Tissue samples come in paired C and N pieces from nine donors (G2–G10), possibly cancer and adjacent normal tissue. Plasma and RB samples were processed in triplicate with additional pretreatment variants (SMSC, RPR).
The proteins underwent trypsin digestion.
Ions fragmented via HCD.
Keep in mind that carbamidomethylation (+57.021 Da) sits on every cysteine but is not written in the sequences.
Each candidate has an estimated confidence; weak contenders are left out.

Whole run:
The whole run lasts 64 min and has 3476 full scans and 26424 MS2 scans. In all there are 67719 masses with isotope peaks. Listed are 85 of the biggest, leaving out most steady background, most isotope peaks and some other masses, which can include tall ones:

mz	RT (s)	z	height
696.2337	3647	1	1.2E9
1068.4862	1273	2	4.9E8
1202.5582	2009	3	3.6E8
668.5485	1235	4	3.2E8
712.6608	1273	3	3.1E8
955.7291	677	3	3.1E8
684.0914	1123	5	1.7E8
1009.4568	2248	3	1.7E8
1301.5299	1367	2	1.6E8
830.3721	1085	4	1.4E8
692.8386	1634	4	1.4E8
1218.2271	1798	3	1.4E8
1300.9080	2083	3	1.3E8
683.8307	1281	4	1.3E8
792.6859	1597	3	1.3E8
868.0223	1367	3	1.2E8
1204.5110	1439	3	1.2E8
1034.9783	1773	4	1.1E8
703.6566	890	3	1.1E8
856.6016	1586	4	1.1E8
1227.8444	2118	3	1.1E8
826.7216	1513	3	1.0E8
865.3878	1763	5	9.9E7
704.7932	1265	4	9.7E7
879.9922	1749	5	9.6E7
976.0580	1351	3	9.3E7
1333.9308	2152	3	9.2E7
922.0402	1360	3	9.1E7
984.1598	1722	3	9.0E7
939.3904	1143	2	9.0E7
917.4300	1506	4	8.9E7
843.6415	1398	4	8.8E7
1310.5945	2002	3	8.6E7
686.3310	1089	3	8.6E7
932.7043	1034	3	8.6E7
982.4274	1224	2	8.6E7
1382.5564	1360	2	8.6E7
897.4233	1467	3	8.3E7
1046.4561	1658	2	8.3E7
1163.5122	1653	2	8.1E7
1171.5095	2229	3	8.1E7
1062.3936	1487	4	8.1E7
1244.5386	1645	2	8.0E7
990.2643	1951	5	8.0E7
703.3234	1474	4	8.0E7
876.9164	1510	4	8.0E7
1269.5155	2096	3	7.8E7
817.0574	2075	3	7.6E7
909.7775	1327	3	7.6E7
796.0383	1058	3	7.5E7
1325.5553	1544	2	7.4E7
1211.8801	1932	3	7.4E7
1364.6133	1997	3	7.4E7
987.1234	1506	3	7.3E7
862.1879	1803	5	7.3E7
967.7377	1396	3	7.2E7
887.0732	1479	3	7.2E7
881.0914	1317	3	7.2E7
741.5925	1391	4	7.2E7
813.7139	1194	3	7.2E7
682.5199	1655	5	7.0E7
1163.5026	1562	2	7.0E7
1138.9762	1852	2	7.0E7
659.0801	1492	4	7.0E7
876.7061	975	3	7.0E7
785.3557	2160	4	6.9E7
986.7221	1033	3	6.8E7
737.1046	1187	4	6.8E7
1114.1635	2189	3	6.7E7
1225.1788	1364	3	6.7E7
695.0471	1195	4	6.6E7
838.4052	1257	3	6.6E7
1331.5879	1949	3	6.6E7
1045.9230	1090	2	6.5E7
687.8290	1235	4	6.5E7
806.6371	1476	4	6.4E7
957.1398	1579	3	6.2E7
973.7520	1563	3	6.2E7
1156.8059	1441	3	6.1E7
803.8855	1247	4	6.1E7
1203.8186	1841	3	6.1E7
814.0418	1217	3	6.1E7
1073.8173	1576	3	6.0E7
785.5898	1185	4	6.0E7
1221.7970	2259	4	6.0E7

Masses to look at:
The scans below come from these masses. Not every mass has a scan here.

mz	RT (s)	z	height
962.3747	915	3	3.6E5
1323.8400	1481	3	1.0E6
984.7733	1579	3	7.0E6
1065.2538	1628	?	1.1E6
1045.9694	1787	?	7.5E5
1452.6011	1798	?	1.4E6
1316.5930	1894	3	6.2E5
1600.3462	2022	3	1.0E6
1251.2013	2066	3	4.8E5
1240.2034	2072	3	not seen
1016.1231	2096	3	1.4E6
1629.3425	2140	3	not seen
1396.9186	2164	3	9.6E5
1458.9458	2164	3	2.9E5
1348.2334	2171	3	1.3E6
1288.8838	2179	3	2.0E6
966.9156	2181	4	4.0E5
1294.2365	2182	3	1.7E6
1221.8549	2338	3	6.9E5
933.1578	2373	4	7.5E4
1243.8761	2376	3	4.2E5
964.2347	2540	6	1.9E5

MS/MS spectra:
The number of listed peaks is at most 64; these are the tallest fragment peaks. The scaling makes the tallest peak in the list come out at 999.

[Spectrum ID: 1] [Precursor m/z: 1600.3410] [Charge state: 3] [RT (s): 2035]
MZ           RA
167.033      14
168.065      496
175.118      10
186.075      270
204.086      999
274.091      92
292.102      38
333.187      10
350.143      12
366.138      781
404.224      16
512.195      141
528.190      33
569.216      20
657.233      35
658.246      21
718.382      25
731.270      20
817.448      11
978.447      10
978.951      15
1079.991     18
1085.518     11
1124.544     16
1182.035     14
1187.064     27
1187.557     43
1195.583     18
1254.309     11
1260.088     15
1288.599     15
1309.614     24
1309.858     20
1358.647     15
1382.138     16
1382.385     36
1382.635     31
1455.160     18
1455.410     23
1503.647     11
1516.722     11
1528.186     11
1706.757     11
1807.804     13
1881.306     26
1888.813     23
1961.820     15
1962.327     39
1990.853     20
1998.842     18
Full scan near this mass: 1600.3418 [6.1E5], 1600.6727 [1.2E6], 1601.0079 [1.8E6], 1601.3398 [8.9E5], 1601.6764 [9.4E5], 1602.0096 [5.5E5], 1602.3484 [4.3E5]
Potential peptides:
1) ITPNNN[Glycan:HexNAc6Hex6Fuc1NeuAc1]GTYACFVSNLATGR via the M+1 peak | 90%
Matched peaks: 204.086 -> oxonium HexNAc | 366.138 -> oxonium HexHexNAc | 168.065 -> oxonium HexNAc-2H2O | 186.075 -> oxonium HexNAc-H2O | 512.195 -> oxonium HexHexNAcFuc | 274.091 -> oxonium NeuAc-H2O | 1187.557 -> Y1++ 13C | 292.102 -> oxonium NeuAc | 657.233 -> oxonium HexHexNAcNeuAc | 528.190 -> oxonium Hex2HexNAc | 1187.064 -> Y1++ | 718.382 -> y7+ | 1195.583 -> y11+ | 1124.544 -> y10+ | 404.224 -> y4+ | 978.951 -> y18++ 13C | 1288.599 -> Y2++ | 1260.088 -> Y1+Fuc++ | 1358.647 -> y12+ | 817.448 -> y8+ | 1085.518 -> Y0++ | 1516.722 -> y14+ | 333.187 -> y3+ | 978.447 -> y18++ | 175.118 -> y1+

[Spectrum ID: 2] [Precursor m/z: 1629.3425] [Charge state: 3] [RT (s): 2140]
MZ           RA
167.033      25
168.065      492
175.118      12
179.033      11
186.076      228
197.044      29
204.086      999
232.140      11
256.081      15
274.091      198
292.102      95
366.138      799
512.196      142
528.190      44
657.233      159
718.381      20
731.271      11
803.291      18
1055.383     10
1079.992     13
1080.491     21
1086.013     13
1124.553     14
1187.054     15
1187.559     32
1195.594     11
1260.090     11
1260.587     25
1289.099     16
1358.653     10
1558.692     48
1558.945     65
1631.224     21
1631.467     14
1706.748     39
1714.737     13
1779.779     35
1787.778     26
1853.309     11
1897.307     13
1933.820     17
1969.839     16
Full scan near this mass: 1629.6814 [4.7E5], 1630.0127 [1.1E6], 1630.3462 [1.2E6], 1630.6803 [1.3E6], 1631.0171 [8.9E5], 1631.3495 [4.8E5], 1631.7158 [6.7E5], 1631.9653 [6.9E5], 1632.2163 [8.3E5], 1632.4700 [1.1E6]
Potential peptides:
1) ITPNNN[Glycan:HexNAc5Hex6Fuc1NeuAc2]GTYACFVSNLATGR | 90%
Matched peaks: 204.086 -> oxonium HexNAc | 366.138 -> oxonium HexHexNAc | 168.065 -> oxonium HexNAc-2H2O | 186.076 -> oxonium HexNAc-H2O | 274.091 -> oxonium NeuAc-H2O | 657.233 -> oxonium HexHexNAcNeuAc | 512.196 -> oxonium HexHexNAcFuc | 292.102 -> oxonium NeuAc | 528.190 -> oxonium Hex2HexNAc | 1187.559 -> Y1++ 13C | 1260.587 -> Y1+Fuc++ 13C | 718.381 -> y7+ | 1187.054 -> Y1++ | 1124.553 -> y10+ | 175.118 -> y1+ | 232.140 -> y2+ | 1260.090 -> Y1+Fuc++ | 1195.594 -> y11+ | 1358.653 -> y12+

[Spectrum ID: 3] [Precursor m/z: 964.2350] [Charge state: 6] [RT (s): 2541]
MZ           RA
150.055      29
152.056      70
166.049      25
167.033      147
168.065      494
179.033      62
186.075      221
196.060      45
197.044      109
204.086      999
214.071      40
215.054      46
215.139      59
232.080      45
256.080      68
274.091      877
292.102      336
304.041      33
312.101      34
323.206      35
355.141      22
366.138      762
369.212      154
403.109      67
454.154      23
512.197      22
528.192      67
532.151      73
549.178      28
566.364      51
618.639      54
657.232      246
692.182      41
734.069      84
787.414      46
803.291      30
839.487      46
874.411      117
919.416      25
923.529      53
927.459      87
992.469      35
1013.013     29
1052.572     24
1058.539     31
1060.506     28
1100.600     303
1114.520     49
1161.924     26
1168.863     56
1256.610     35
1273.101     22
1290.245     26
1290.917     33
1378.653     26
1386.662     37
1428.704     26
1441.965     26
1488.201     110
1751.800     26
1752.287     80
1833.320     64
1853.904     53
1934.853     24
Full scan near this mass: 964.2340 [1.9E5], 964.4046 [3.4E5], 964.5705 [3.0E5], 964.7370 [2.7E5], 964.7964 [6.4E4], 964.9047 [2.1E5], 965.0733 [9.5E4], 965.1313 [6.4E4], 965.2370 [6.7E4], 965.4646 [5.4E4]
Potential peptides: no reliable match

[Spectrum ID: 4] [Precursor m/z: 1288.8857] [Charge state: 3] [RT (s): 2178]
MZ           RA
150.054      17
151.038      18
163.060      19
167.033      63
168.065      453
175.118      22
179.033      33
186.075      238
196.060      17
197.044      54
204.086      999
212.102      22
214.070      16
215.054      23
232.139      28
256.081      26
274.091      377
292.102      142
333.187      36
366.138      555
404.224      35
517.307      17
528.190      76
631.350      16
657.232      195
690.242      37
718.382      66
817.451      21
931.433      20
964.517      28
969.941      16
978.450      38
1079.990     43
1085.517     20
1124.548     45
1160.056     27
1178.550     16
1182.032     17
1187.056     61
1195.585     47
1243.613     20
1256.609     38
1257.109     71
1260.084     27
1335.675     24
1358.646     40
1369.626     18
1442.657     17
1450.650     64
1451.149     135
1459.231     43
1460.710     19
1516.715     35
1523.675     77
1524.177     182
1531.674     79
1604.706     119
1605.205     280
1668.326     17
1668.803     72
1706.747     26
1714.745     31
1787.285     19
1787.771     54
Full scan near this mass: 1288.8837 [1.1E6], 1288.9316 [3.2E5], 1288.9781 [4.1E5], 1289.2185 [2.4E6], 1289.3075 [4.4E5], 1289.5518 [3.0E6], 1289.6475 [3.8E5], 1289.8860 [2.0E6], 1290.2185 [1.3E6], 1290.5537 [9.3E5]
Potential peptides:
1) ITPNNN[Glycan:HexNAc3Hex4Fuc1NeuAc1]GTYACFVSNLATGR | 90%
Matched peaks: 204.086 -> oxonium HexNAc | 366.138 -> oxonium HexHexNAc | 168.065 -> oxonium HexNAc-2H2O | 274.091 -> oxonium NeuAc-H2O | 186.075 -> oxonium HexNAc-H2O | 657.232 -> oxonium HexHexNAcNeuAc | 292.102 -> oxonium NeuAc | 1451.149 -> Y4++ 13C | 1531.674 -> Y5++ | 528.190 -> oxonium Hex2HexNAc | 718.382 -> y7+ | 1450.650 -> Y4++ | 1187.056 -> Y1++ | 1195.585 -> y11+ | 1124.548 -> y10+ | 1358.646 -> y12+ | 978.450 -> y18++ | 333.187 -> y3+ | 404.224 -> y4+ | 1516.715 -> y14+ | 232.139 -> y2+ | 964.517 -> y9+ | 1260.084 -> Y1+Fuc++ | 175.118 -> y1+ | 212.102 -> internal PN | 817.451 -> y8+ | 1085.517 -> Y0++ | 1369.626 -> Y3++ | 517.307 -> y5+ | 1442.657 -> y13-NH3+ | 969.941 -> y18-NH3++ | 1178.550 -> y11-NH3+ | 631.350 -> y6+

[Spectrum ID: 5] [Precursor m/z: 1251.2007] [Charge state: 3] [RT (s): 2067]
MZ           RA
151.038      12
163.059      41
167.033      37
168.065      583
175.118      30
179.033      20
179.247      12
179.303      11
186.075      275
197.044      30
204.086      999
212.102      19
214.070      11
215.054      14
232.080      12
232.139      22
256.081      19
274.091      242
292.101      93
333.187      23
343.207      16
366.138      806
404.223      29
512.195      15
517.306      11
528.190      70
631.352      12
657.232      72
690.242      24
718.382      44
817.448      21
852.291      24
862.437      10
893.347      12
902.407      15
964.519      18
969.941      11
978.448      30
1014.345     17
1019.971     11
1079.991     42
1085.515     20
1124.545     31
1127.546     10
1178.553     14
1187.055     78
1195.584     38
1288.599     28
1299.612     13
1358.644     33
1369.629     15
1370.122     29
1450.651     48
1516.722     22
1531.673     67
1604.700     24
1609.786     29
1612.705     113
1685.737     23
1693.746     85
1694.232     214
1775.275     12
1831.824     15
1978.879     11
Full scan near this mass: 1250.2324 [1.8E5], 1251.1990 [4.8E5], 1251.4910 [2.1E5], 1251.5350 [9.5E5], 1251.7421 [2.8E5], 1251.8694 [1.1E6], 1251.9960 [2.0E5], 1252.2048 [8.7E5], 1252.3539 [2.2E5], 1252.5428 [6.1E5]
Potential peptides:
1) ITPNNNGTYACFVSNLATGR, glycosylated (about 1582 Da of glycan, composition uncertain) | 90%
Matched peaks: 204.086 -> oxonium HexNAc | 366.138 -> oxonium HexHexNAc | 168.065 -> oxonium HexNAc-2H2O | 186.075 -> oxonium HexNAc-H2O | 1187.055 -> Y1++ | 528.190 -> oxonium Hex2HexNAc | 1531.673 -> Y5++ | 1450.651 -> Y4++ | 718.382 -> y7+ | 1195.584 -> y11+ | 1358.644 -> y12+ | 1124.545 -> y10+ | 175.118 -> y1+ | 978.448 -> y18++ | 1370.122 -> Y3++ 13C | 404.223 -> y4+ | 1288.599 -> Y2++ | 333.187 -> y3+ | 232.139 -> y2+ | 1516.722 -> y14+ | 817.448 -> y8+ | 1085.515 -> Y0++ | 212.102 -> internal PN | 964.519 -> y9+ | 1369.629 -> Y3++ | 1178.553 -> y11-NH3+ | 631.352 -> y6+ | 517.306 -> y5+ | 1019.971 -> y19-H2O++ | 1978.879 -> b19-NH3+ | 969.941 -> y18-NH3++

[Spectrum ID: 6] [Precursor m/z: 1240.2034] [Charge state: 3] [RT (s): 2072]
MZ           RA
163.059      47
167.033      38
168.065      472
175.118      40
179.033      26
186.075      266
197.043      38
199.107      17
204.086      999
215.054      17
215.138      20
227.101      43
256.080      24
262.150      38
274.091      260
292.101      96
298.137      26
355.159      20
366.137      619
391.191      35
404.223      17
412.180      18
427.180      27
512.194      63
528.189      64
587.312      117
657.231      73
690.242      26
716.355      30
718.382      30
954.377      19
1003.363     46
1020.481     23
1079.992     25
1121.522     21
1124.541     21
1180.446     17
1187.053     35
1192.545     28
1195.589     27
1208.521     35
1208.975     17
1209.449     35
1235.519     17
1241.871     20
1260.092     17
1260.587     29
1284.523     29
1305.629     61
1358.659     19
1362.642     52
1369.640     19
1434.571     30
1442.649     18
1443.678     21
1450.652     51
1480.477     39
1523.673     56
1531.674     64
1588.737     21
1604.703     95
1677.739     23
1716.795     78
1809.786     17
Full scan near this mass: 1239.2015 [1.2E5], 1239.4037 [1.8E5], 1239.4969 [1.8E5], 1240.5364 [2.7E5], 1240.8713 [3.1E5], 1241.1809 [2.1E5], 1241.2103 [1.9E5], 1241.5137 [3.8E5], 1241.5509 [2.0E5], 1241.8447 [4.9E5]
Potential peptides:
1) ITPNNNGTYACFVSNLATGR, glycosylated (about 1549 Da of glycan, composition uncertain) | 90%
Matched peaks: 204.086 -> oxonium HexNAc | 366.137 -> oxonium HexHexNAc | 168.065 -> oxonium HexNAc-2H2O | 186.075 -> oxonium HexNAc-H2O | 274.091 -> oxonium NeuAc-H2O | 292.101 -> oxonium NeuAc | 657.231 -> oxonium HexHexNAcNeuAc | 1531.674 -> Y5++ | 528.189 -> oxonium Hex2HexNAc | 1450.652 -> Y4++ | 175.118 -> y1+ | 1187.053 -> Y1++ | 718.382 -> y7+ | 1195.589 -> y11+ | 1124.541 -> y10+ | 215.138 -> b2+ | 1358.659 -> y12+ | 1369.640 -> Y3++ | 1442.649 -> y13-NH3+ | 199.107 -> internal TP | 404.223 -> y4+

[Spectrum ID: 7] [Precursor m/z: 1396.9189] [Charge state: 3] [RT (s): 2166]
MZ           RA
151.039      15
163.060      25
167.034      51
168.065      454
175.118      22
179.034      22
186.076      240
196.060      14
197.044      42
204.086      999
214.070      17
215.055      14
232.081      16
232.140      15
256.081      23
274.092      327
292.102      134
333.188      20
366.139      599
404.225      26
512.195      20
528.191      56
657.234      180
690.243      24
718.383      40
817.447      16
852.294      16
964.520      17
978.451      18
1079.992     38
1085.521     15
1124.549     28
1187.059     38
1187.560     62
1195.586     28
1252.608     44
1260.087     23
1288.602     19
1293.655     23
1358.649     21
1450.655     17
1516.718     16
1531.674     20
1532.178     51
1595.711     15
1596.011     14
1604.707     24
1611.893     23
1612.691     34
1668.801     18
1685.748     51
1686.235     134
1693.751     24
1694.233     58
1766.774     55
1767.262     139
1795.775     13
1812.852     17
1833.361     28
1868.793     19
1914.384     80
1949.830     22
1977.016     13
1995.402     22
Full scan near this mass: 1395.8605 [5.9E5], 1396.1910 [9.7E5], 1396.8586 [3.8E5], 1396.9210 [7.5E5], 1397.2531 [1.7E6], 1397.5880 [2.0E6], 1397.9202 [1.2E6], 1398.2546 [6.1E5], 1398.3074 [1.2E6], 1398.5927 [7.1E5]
Potential peptides:
1) ITPNNN[Glycan:HexNAc3Hex6Fuc1NeuAc1]GTYACFVSNLATGR | 90%
Matched peaks: 204.086 -> oxonium HexNAc | 366.139 -> oxonium HexHexNAc | 168.065 -> oxonium HexNAc-2H2O | 274.092 -> oxonium NeuAc-H2O | 186.076 -> oxonium HexNAc-H2O | 657.234 -> oxonium HexHexNAcNeuAc | 292.102 -> oxonium NeuAc | 1187.560 -> Y1++ 13C | 528.191 -> oxonium Hex2HexNAc | 1532.178 -> Y5++ 13C | 718.383 -> y7+ | 1187.059 -> Y1++ | 1124.549 -> y10+ | 1195.586 -> y11+ | 404.225 -> y4+ | 1260.087 -> Y1+Fuc++ | 175.118 -> y1+ | 1358.649 -> y12+ | 333.188 -> y3+ | 512.195 -> oxonium HexHexNAcFuc | 1531.674 -> Y5++ | 1288.602 -> Y2++ | 978.451 -> y18++ | 964.520 -> y9+ | 1450.655 -> Y4++ | 1516.718 -> y14+ | 817.447 -> y8+ | 232.140 -> y2+ | 1085.521 -> Y0++

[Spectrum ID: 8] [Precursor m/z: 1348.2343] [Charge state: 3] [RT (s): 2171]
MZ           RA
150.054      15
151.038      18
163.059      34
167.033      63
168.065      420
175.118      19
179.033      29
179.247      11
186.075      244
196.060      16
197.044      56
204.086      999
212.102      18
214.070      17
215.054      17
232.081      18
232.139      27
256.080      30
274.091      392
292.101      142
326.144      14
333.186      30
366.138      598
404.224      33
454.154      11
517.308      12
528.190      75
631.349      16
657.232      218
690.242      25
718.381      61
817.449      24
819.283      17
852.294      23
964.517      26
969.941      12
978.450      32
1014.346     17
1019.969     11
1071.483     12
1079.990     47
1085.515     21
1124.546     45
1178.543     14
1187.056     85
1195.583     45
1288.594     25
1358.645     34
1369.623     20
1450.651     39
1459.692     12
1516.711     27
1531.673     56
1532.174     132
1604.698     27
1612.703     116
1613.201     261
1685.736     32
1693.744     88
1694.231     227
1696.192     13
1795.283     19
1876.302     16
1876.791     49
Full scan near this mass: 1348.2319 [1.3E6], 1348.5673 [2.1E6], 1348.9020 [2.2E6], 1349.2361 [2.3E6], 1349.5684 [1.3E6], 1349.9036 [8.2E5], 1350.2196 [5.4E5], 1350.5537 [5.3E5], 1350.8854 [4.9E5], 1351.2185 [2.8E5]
Potential peptides:
1) ITPNNN[Glycan:HexNAc3Hex6NeuAc1]GTYACFVSNLATGR | 90%
Matched peaks: 204.086 -> oxonium HexNAc | 366.138 -> oxonium HexHexNAc | 168.065 -> oxonium HexNAc-2H2O | 274.091 -> oxonium NeuAc-H2O | 186.075 -> oxonium HexNAc-H2O | 657.232 -> oxonium HexHexNAcNeuAc | 292.101 -> oxonium NeuAc | 1532.174 -> Y5++ 13C | 1187.056 -> Y1++ | 528.190 -> oxonium Hex2HexNAc | 718.381 -> y7+ | 1531.673 -> Y5++ | 1195.583 -> y11+ | 1124.546 -> y10+ | 1450.651 -> Y4++ | 1358.645 -> y12+ | 404.224 -> y4+ | 978.450 -> y18++ | 333.186 -> y3+ | 232.139 -> y2+ | 1516.711 -> y14+ | 964.517 -> y9+ | 1288.594 -> Y2++ | 817.449 -> y8+ | 1085.515 -> Y0++ | 1369.623 -> Y3++ | 175.118 -> y1+ | 212.102 -> internal PN | 631.349 -> y6+ | 326.144 -> internal PNN | 969.941 -> y18-NH3++ | 517.308 -> y5+ | 1459.692 -> y13+ | 1019.969 -> y19-H2O++

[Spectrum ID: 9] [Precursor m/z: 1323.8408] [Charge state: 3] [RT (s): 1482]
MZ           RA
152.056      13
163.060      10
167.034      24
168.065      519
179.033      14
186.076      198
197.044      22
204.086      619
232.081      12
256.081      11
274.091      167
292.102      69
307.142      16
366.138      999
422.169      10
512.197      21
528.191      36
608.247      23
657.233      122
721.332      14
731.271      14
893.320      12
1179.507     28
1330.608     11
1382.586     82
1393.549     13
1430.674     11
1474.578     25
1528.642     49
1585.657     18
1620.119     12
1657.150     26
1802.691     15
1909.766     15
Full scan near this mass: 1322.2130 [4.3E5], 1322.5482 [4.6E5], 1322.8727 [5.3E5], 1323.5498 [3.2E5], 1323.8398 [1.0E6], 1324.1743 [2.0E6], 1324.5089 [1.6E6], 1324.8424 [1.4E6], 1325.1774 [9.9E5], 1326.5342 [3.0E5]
Potential peptides:
1) GN[Glycan:HexNAc6Hex7Fuc1NeuAc1]ESALWDCK | 90%
Matched peaks: 366.138 -> oxonium HexHexNAc | 204.086 -> oxonium HexNAc | 168.065 -> oxonium HexNAc-2H2O | 186.076 -> oxonium HexNAc-H2O | 274.091 -> oxonium NeuAc-H2O | 657.233 -> oxonium HexHexNAcNeuAc | 1382.586 -> Y1+ | 292.102 -> oxonium NeuAc | 1528.642 -> Y1+Fuc+ | 528.191 -> oxonium Hex2HexNAc | 1179.507 -> Y0+ | 608.247 -> y4+ | 512.197 -> oxonium HexHexNAcFuc | 1585.657 -> Y2+ | 307.142 -> y2+ | 1909.766 -> Y4+ | 721.332 -> y5+ | 422.169 -> y3+

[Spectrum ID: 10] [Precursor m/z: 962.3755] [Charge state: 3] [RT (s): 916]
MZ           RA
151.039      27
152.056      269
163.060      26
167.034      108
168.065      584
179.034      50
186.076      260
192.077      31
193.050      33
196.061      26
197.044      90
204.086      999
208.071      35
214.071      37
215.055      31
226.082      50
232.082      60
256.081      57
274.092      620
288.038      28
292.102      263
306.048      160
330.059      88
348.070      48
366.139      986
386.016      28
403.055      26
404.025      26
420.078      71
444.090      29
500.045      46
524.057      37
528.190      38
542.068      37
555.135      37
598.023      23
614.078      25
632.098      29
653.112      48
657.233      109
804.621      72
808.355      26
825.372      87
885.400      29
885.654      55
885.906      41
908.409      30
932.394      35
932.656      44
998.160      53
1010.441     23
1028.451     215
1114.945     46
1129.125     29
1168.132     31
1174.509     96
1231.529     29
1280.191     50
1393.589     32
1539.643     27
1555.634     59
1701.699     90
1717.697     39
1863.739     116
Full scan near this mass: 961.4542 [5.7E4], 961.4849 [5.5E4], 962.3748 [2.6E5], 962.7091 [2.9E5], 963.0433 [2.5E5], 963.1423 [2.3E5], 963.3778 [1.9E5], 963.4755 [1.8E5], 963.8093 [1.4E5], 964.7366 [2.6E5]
Potential peptides: no confident match

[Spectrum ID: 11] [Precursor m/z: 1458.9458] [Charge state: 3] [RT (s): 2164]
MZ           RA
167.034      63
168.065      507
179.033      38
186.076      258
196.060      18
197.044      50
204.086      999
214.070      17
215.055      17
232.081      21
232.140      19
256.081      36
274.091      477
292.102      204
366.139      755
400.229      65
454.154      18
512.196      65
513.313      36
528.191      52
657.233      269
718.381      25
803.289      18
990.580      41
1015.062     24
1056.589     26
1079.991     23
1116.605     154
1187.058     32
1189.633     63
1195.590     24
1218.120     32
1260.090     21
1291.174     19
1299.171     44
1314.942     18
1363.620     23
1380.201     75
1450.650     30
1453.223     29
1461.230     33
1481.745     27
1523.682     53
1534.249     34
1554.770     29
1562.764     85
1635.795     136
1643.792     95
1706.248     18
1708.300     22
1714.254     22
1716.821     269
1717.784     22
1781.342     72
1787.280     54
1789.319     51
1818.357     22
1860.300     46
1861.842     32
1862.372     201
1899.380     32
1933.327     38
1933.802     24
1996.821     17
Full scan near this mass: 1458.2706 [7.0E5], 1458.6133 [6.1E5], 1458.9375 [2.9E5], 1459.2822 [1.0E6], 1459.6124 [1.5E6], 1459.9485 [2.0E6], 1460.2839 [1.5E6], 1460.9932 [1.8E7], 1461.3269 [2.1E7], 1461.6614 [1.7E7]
Potential peptides: no reliable match

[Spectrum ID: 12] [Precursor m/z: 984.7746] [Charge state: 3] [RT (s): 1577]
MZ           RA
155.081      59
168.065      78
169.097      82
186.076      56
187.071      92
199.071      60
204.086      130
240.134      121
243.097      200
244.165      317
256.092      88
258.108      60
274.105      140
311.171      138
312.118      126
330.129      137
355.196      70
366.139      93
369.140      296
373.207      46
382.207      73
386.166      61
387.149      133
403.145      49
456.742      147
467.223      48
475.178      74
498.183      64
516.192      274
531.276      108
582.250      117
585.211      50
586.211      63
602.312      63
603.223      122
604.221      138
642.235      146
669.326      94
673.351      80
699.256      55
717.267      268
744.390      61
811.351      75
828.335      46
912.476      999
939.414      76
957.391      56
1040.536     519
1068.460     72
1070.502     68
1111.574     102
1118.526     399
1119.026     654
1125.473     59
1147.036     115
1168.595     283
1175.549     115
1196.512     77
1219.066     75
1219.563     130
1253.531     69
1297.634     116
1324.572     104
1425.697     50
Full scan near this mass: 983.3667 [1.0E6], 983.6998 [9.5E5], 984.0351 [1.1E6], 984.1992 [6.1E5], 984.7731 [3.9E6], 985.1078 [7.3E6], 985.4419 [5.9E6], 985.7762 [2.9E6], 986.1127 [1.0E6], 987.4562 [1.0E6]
Potential peptides:
1) [Acetyl]-AESGESGGPPGSQDSAAGAEGAGAPAAAASAEPK | 99%
Matched peaks: 912.476 -> y10+ | 1119.026 -> y26++ 13C | 1040.536 -> y12+ | 1118.526 -> y26++ | 244.165 -> y2+ | 369.140 -> b4-H2O+ | 1168.595 -> y14+ | 516.192 -> b5+ | 717.267 -> b8+ | 243.097 -> b2+ | 456.742 -> y10++ | 642.235 -> b7-H2O+ | 274.105 -> internal ESG | 311.171 -> internal APAA | 330.129 -> b3+ | 387.149 -> b4+ | 1219.563 -> y29++ 13C | 312.118 -> b3-H2O+ | 603.223 -> b6+ | 240.134 -> internal APA | 582.250 -> internal PPGSQD | 1297.634 -> y15+ | 1147.036 -> y27++ | 1175.549 -> y28++ | 531.276 -> y5+ | 1111.574 -> y13+ | 187.071 -> internal GE | 256.092 -> internal ESG-H2O | 169.097 -> internal AP | 673.351 -> y7+ | 1219.066 -> y29++ | 382.207 -> internal PAAAA | 355.196 -> y3-H2O+ | 498.183 -> b5-H2O+ | 602.312 -> y6+ | 744.390 -> y8+ | 258.108 -> internal GAE | 155.081 -> internal GP | 699.256 -> b8-H2O+ | 1425.697 -> y17+ | 585.211 -> b6-H2O+ | 403.145 -> internal ESGE | 467.223 -> internal PPGSQ | 373.207 -> y3+

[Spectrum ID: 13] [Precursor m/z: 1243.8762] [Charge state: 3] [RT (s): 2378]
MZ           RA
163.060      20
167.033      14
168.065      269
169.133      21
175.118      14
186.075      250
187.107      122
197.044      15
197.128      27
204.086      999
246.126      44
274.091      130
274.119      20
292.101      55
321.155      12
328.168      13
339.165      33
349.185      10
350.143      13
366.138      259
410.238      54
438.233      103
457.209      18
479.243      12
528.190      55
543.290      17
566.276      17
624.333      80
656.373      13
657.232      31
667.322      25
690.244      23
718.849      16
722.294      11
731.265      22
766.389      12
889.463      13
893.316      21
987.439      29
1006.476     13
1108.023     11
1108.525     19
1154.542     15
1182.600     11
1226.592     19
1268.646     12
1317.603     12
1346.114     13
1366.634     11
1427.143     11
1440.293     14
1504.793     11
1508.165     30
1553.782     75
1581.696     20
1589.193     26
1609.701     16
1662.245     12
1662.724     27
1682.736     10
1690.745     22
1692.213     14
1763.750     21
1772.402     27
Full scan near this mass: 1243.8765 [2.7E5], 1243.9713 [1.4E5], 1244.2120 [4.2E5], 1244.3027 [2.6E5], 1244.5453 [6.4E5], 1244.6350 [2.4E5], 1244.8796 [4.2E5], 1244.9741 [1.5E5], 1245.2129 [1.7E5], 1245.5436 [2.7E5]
Potential peptides:
1) CIPVMEAQEYIANVTSSSSAK carrying about 1445 Da of N-glycan of unsettled composition | 90%
Matched peaks: 204.086 -> oxonium HexNAc | 168.065 -> oxonium HexNAc-2H2O | 366.138 -> oxonium HexHexNAc | 186.075 -> oxonium HexNAc-H2O | 528.190 -> oxonium Hex2HexNAc | 246.126 -> a2+ | 1508.165 -> Y4++ | 197.128 -> internal PV | 1589.193 -> Y5++ | 667.322 -> y7+ | 169.133 -> internal PV-CO | 274.119 -> b2+ | 457.209 -> internal PVME | 566.276 -> y6+ | 1006.476 -> y19++ | 328.168 -> internal PVM | 1346.114 -> Y2++ | 479.243 -> y5+ | 766.389 -> y8+ | 1427.143 -> Y3++

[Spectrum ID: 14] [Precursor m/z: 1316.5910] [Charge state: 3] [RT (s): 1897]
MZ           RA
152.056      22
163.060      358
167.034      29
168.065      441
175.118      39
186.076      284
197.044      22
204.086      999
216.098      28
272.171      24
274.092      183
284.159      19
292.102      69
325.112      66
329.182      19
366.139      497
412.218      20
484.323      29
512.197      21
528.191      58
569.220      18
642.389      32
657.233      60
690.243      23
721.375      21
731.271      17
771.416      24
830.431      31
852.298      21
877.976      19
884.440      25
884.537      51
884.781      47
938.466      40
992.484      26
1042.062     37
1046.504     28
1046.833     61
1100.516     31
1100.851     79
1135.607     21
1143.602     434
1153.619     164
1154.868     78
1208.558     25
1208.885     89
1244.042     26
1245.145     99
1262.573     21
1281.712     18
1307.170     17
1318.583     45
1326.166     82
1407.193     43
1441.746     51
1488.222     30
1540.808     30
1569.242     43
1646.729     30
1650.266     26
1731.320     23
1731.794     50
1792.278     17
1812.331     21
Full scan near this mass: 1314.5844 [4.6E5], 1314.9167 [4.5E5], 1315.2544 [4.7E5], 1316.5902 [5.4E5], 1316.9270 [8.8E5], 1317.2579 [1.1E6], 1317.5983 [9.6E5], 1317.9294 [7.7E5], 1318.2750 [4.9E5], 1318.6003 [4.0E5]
Potential peptides:
1) TNITLVCKPGDLESAPVLR with an N-glycan of about 1865 Da, composition not settled | 90%
Matched peaks: 204.086 -> oxonium HexNAc | 366.139 -> oxonium HexHexNAc | 168.065 -> oxonium HexNAc-2H2O | 1143.602 -> Y1++ | 186.076 -> oxonium HexNAc-H2O | 1153.619 -> y11+ | 1245.145 -> Y2++ | 1326.166 -> Y3++ | 528.191 -> oxonium Hex2HexNAc | 1441.746 -> b13+ | 884.781 -> Y3+++ 13C | 1407.193 -> Y4++ | 938.466 -> Y4+++ | 175.118 -> y1+ | 1042.062 -> Y0++ | 642.389 -> b6+ | 830.431 -> Y2+++ | 1488.222 -> Y5++ | 1540.808 -> y14+ | 484.323 -> y4+ | 216.098 -> b2+ | 992.484 -> Y5+++ | 884.440 -> Y3+++ | 1135.607 -> y11-H2O+ | 721.375 -> b13++ | 412.218 -> b4-H2O+ | 877.976 -> y16++ | 329.182 -> b3+ | 1281.712 -> y12+

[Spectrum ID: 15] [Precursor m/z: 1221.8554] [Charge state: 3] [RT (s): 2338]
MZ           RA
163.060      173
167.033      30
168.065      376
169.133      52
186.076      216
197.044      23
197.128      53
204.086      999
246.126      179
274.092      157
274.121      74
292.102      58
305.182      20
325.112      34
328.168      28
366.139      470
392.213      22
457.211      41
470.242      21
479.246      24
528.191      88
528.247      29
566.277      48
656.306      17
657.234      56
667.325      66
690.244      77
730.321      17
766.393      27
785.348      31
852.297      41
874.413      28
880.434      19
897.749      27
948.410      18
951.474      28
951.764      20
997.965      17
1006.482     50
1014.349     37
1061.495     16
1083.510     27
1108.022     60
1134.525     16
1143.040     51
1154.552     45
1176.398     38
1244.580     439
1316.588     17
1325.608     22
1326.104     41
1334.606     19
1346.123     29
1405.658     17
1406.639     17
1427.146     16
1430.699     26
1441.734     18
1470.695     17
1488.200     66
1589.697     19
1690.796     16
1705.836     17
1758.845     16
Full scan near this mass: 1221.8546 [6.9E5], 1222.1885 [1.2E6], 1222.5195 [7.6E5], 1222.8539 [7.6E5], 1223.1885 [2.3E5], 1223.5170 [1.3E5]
Potential peptides:
1) CIPVMEAQEYIANVTSSSSAK, glycosylated (about 1378 Da of glycan, composition uncertain) | 90%
Matched peaks: 204.086 -> oxonium HexNAc | 366.139 -> oxonium HexHexNAc | 1244.580 -> Y1++ | 168.065 -> oxonium HexNAc-2H2O | 186.076 -> oxonium HexNAc-H2O | 246.126 -> a2+ | 528.191 -> oxonium Hex2HexNAc | 274.121 -> b2+ | 667.325 -> y7+ | 197.128 -> internal PV | 169.133 -> internal PV-CO | 1143.040 -> Y0++ | 1006.482 -> y19++ | 566.277 -> y6+ | 457.211 -> internal PVME | 1346.123 -> Y2++ | 528.247 -> internal PVMEA | 328.168 -> internal PVM | 951.474 -> y10+ | 897.749 -> Y2+++ | 766.393 -> y8+ | 479.246 -> y5+ | 392.213 -> y4+ | 470.242 -> b4+ | 305.182 -> y3+ | 951.764 -> Y3+++ | 880.434 -> y9+ | 1334.606 -> b11+ | 656.306 -> internal PVMEAQ | 730.321 -> b6+ | 1405.658 -> b12+ | 997.965 -> y19-NH3++ | 1316.588 -> b11-H2O+ | 1427.146 -> Y3++

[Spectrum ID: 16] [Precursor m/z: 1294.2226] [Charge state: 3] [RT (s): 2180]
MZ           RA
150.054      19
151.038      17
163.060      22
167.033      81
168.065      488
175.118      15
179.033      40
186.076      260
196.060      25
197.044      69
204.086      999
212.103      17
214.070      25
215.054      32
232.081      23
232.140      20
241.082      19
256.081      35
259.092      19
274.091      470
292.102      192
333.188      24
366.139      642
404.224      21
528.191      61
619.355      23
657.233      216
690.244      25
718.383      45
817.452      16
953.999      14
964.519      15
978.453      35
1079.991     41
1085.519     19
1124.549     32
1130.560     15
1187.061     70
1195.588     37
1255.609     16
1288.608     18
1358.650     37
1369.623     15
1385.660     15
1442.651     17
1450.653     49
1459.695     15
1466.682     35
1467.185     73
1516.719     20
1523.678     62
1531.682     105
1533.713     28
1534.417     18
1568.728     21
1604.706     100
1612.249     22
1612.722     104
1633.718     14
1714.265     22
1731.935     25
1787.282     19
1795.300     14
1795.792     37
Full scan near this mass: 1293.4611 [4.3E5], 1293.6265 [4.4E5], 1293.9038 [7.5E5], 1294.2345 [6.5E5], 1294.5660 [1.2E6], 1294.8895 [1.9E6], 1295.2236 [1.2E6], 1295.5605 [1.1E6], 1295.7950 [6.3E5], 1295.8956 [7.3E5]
Potential peptides:
1) ITPNNNGTYACFVSNLATGR, glycosylated (about 1711 Da of glycan, composition uncertain) | 90%
Matched peaks: 204.086 -> oxonium HexNAc | 366.139 -> oxonium HexHexNAc | 168.065 -> oxonium HexNAc-2H2O | 274.091 -> oxonium NeuAc-H2O | 186.076 -> oxonium HexNAc-H2O | 657.233 -> oxonium HexHexNAcNeuAc | 292.102 -> oxonium NeuAc | 1531.682 -> Y5++ | 1187.061 -> Y1++ | 528.191 -> oxonium Hex2HexNAc | 1450.653 -> Y4++ | 718.383 -> y7+ | 1358.650 -> y12+ | 1195.588 -> y11+ | 978.453 -> y18++ | 1124.549 -> y10+ | 333.188 -> y3+ | 404.224 -> y4+ | 232.140 -> y2+ | 1516.719 -> y14+ | 1085.519 -> Y0++ | 1288.608 -> Y2++ | 212.103 -> internal PN | 817.452 -> y8+ | 1369.623 -> Y3++ | 175.118 -> y1+ | 964.519 -> y9+ | 1459.695 -> y13+

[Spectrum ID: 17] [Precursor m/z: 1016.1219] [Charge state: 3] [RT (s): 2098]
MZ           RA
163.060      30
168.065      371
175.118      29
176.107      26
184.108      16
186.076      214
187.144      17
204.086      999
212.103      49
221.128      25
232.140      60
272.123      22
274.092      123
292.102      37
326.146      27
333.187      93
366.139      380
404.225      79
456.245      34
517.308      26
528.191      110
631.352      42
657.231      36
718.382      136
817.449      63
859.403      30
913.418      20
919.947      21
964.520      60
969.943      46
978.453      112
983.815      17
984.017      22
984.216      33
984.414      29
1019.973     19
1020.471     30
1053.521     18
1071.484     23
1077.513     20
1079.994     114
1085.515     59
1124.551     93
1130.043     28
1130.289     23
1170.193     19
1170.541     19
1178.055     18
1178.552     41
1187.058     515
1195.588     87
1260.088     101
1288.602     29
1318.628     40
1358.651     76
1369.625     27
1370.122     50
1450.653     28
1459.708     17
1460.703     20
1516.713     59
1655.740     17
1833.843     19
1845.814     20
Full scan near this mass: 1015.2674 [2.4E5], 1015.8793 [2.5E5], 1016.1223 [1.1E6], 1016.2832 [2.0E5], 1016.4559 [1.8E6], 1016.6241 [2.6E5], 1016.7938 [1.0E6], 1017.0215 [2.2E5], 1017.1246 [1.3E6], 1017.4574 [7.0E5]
Potential peptides:
1) ITPNNNGTYACFVSNLATGR with an N-glycan of about 876 Da, composition not settled | 90%
Matched peaks: 204.086 -> oxonium HexNAc | 1187.058 -> Y1++ | 366.139 -> oxonium HexHexNAc | 168.065 -> oxonium HexNAc-2H2O | 186.076 -> oxonium HexNAc-H2O | 718.382 -> y7+ | 978.453 -> y18++ | 528.191 -> oxonium Hex2HexNAc | 1260.088 -> Y1+Fuc++ | 1124.551 -> y10+ | 333.187 -> y3+ | 1195.588 -> y11+ | 404.225 -> y4+ | 1358.651 -> y12+ | 817.449 -> y8+ | 964.520 -> y9+ | 232.140 -> y2+ | 1516.713 -> y14+ | 1085.515 -> Y0++ | 1370.122 -> Y3++ 13C | 212.103 -> internal PN | 969.943 -> y18-NH3++ | 631.352 -> y6+ | 1178.552 -> y11-NH3+ | 859.403 -> Y2+++ | 1020.471 -> y19-NH3++ | 175.118 -> y1+ | 1288.602 -> Y2++ | 1450.653 -> Y4++ | 326.146 -> internal PNN | 1369.625 -> Y3++ | 517.308 -> y5+ | 1460.703 -> y13+ 13C | 913.418 -> Y3+++ | 1019.973 -> y19-H2O++ | 1459.708 -> y13+ | 187.144 -> a2+ | 184.108 -> internal PN-CO

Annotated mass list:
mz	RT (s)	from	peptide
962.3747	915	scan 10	no label
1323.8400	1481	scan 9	GN[Glycan:HexNAc6Hex7Fuc1NeuAc1]ESALWDCK
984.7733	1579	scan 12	[Acetyl]-AESGESGGPPGSQDSAAGAEGAGAPAAAASAEPK
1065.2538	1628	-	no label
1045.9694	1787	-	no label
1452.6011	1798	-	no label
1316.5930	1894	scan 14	TNITLVCKPGDLESAPVLR, glycosylated (about 1865 Da of glycan, composition uncertain)
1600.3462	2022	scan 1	ITPNNN[Glycan:HexNAc6Hex6Fuc1NeuAc1]GTYACFVSNLATGR via the M+1 peak
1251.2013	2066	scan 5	ITPNNNGTYACFVSNLATGR carrying about 1582 Da of N-glycan of unsettled composition
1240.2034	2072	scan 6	ITPNNNGTYACFVSNLATGR with an N-glycan of about 1549 Da, composition not settled
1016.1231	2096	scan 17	ITPNNNGTYACFVSNLATGR, glycosylated (about 876 Da of glycan, composition uncertain)
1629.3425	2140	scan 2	ITPNNN[Glycan:HexNAc5Hex6Fuc1NeuAc2]GTYACFVSNLATGR
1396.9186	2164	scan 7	ITPNNN[Glycan:HexNAc3Hex6Fuc1NeuAc1]GTYACFVSNLATGR
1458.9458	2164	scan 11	no label
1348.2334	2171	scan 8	ITPNNN[Glycan:HexNAc3Hex6NeuAc1]GTYACFVSNLATGR
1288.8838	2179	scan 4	ITPNNN[Glycan:HexNAc3Hex4Fuc1NeuAc1]GTYACFVSNLATGR
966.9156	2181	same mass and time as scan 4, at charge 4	ITPNNN[Glycan:HexNAc3Hex4Fuc1NeuAc1]GTYACFVSNLATGR
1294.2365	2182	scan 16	ITPNNNGTYACFVSNLATGR carrying about 1711 Da of N-glycan of unsettled composition
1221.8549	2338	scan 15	CIPVMEAQEYIANVTSSSSAK, glycosylated (about 1378 Da of glycan, composition uncertain)
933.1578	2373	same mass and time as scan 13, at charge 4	CIPVMEAQEYIANVTSSSSAK plus an N-glycan near 1445 Da; its composition is open
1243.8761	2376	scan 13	CIPVMEAQEYIANVTSSSSAK carrying about 1445 Da of N-glycan of unsettled composition
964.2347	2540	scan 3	no label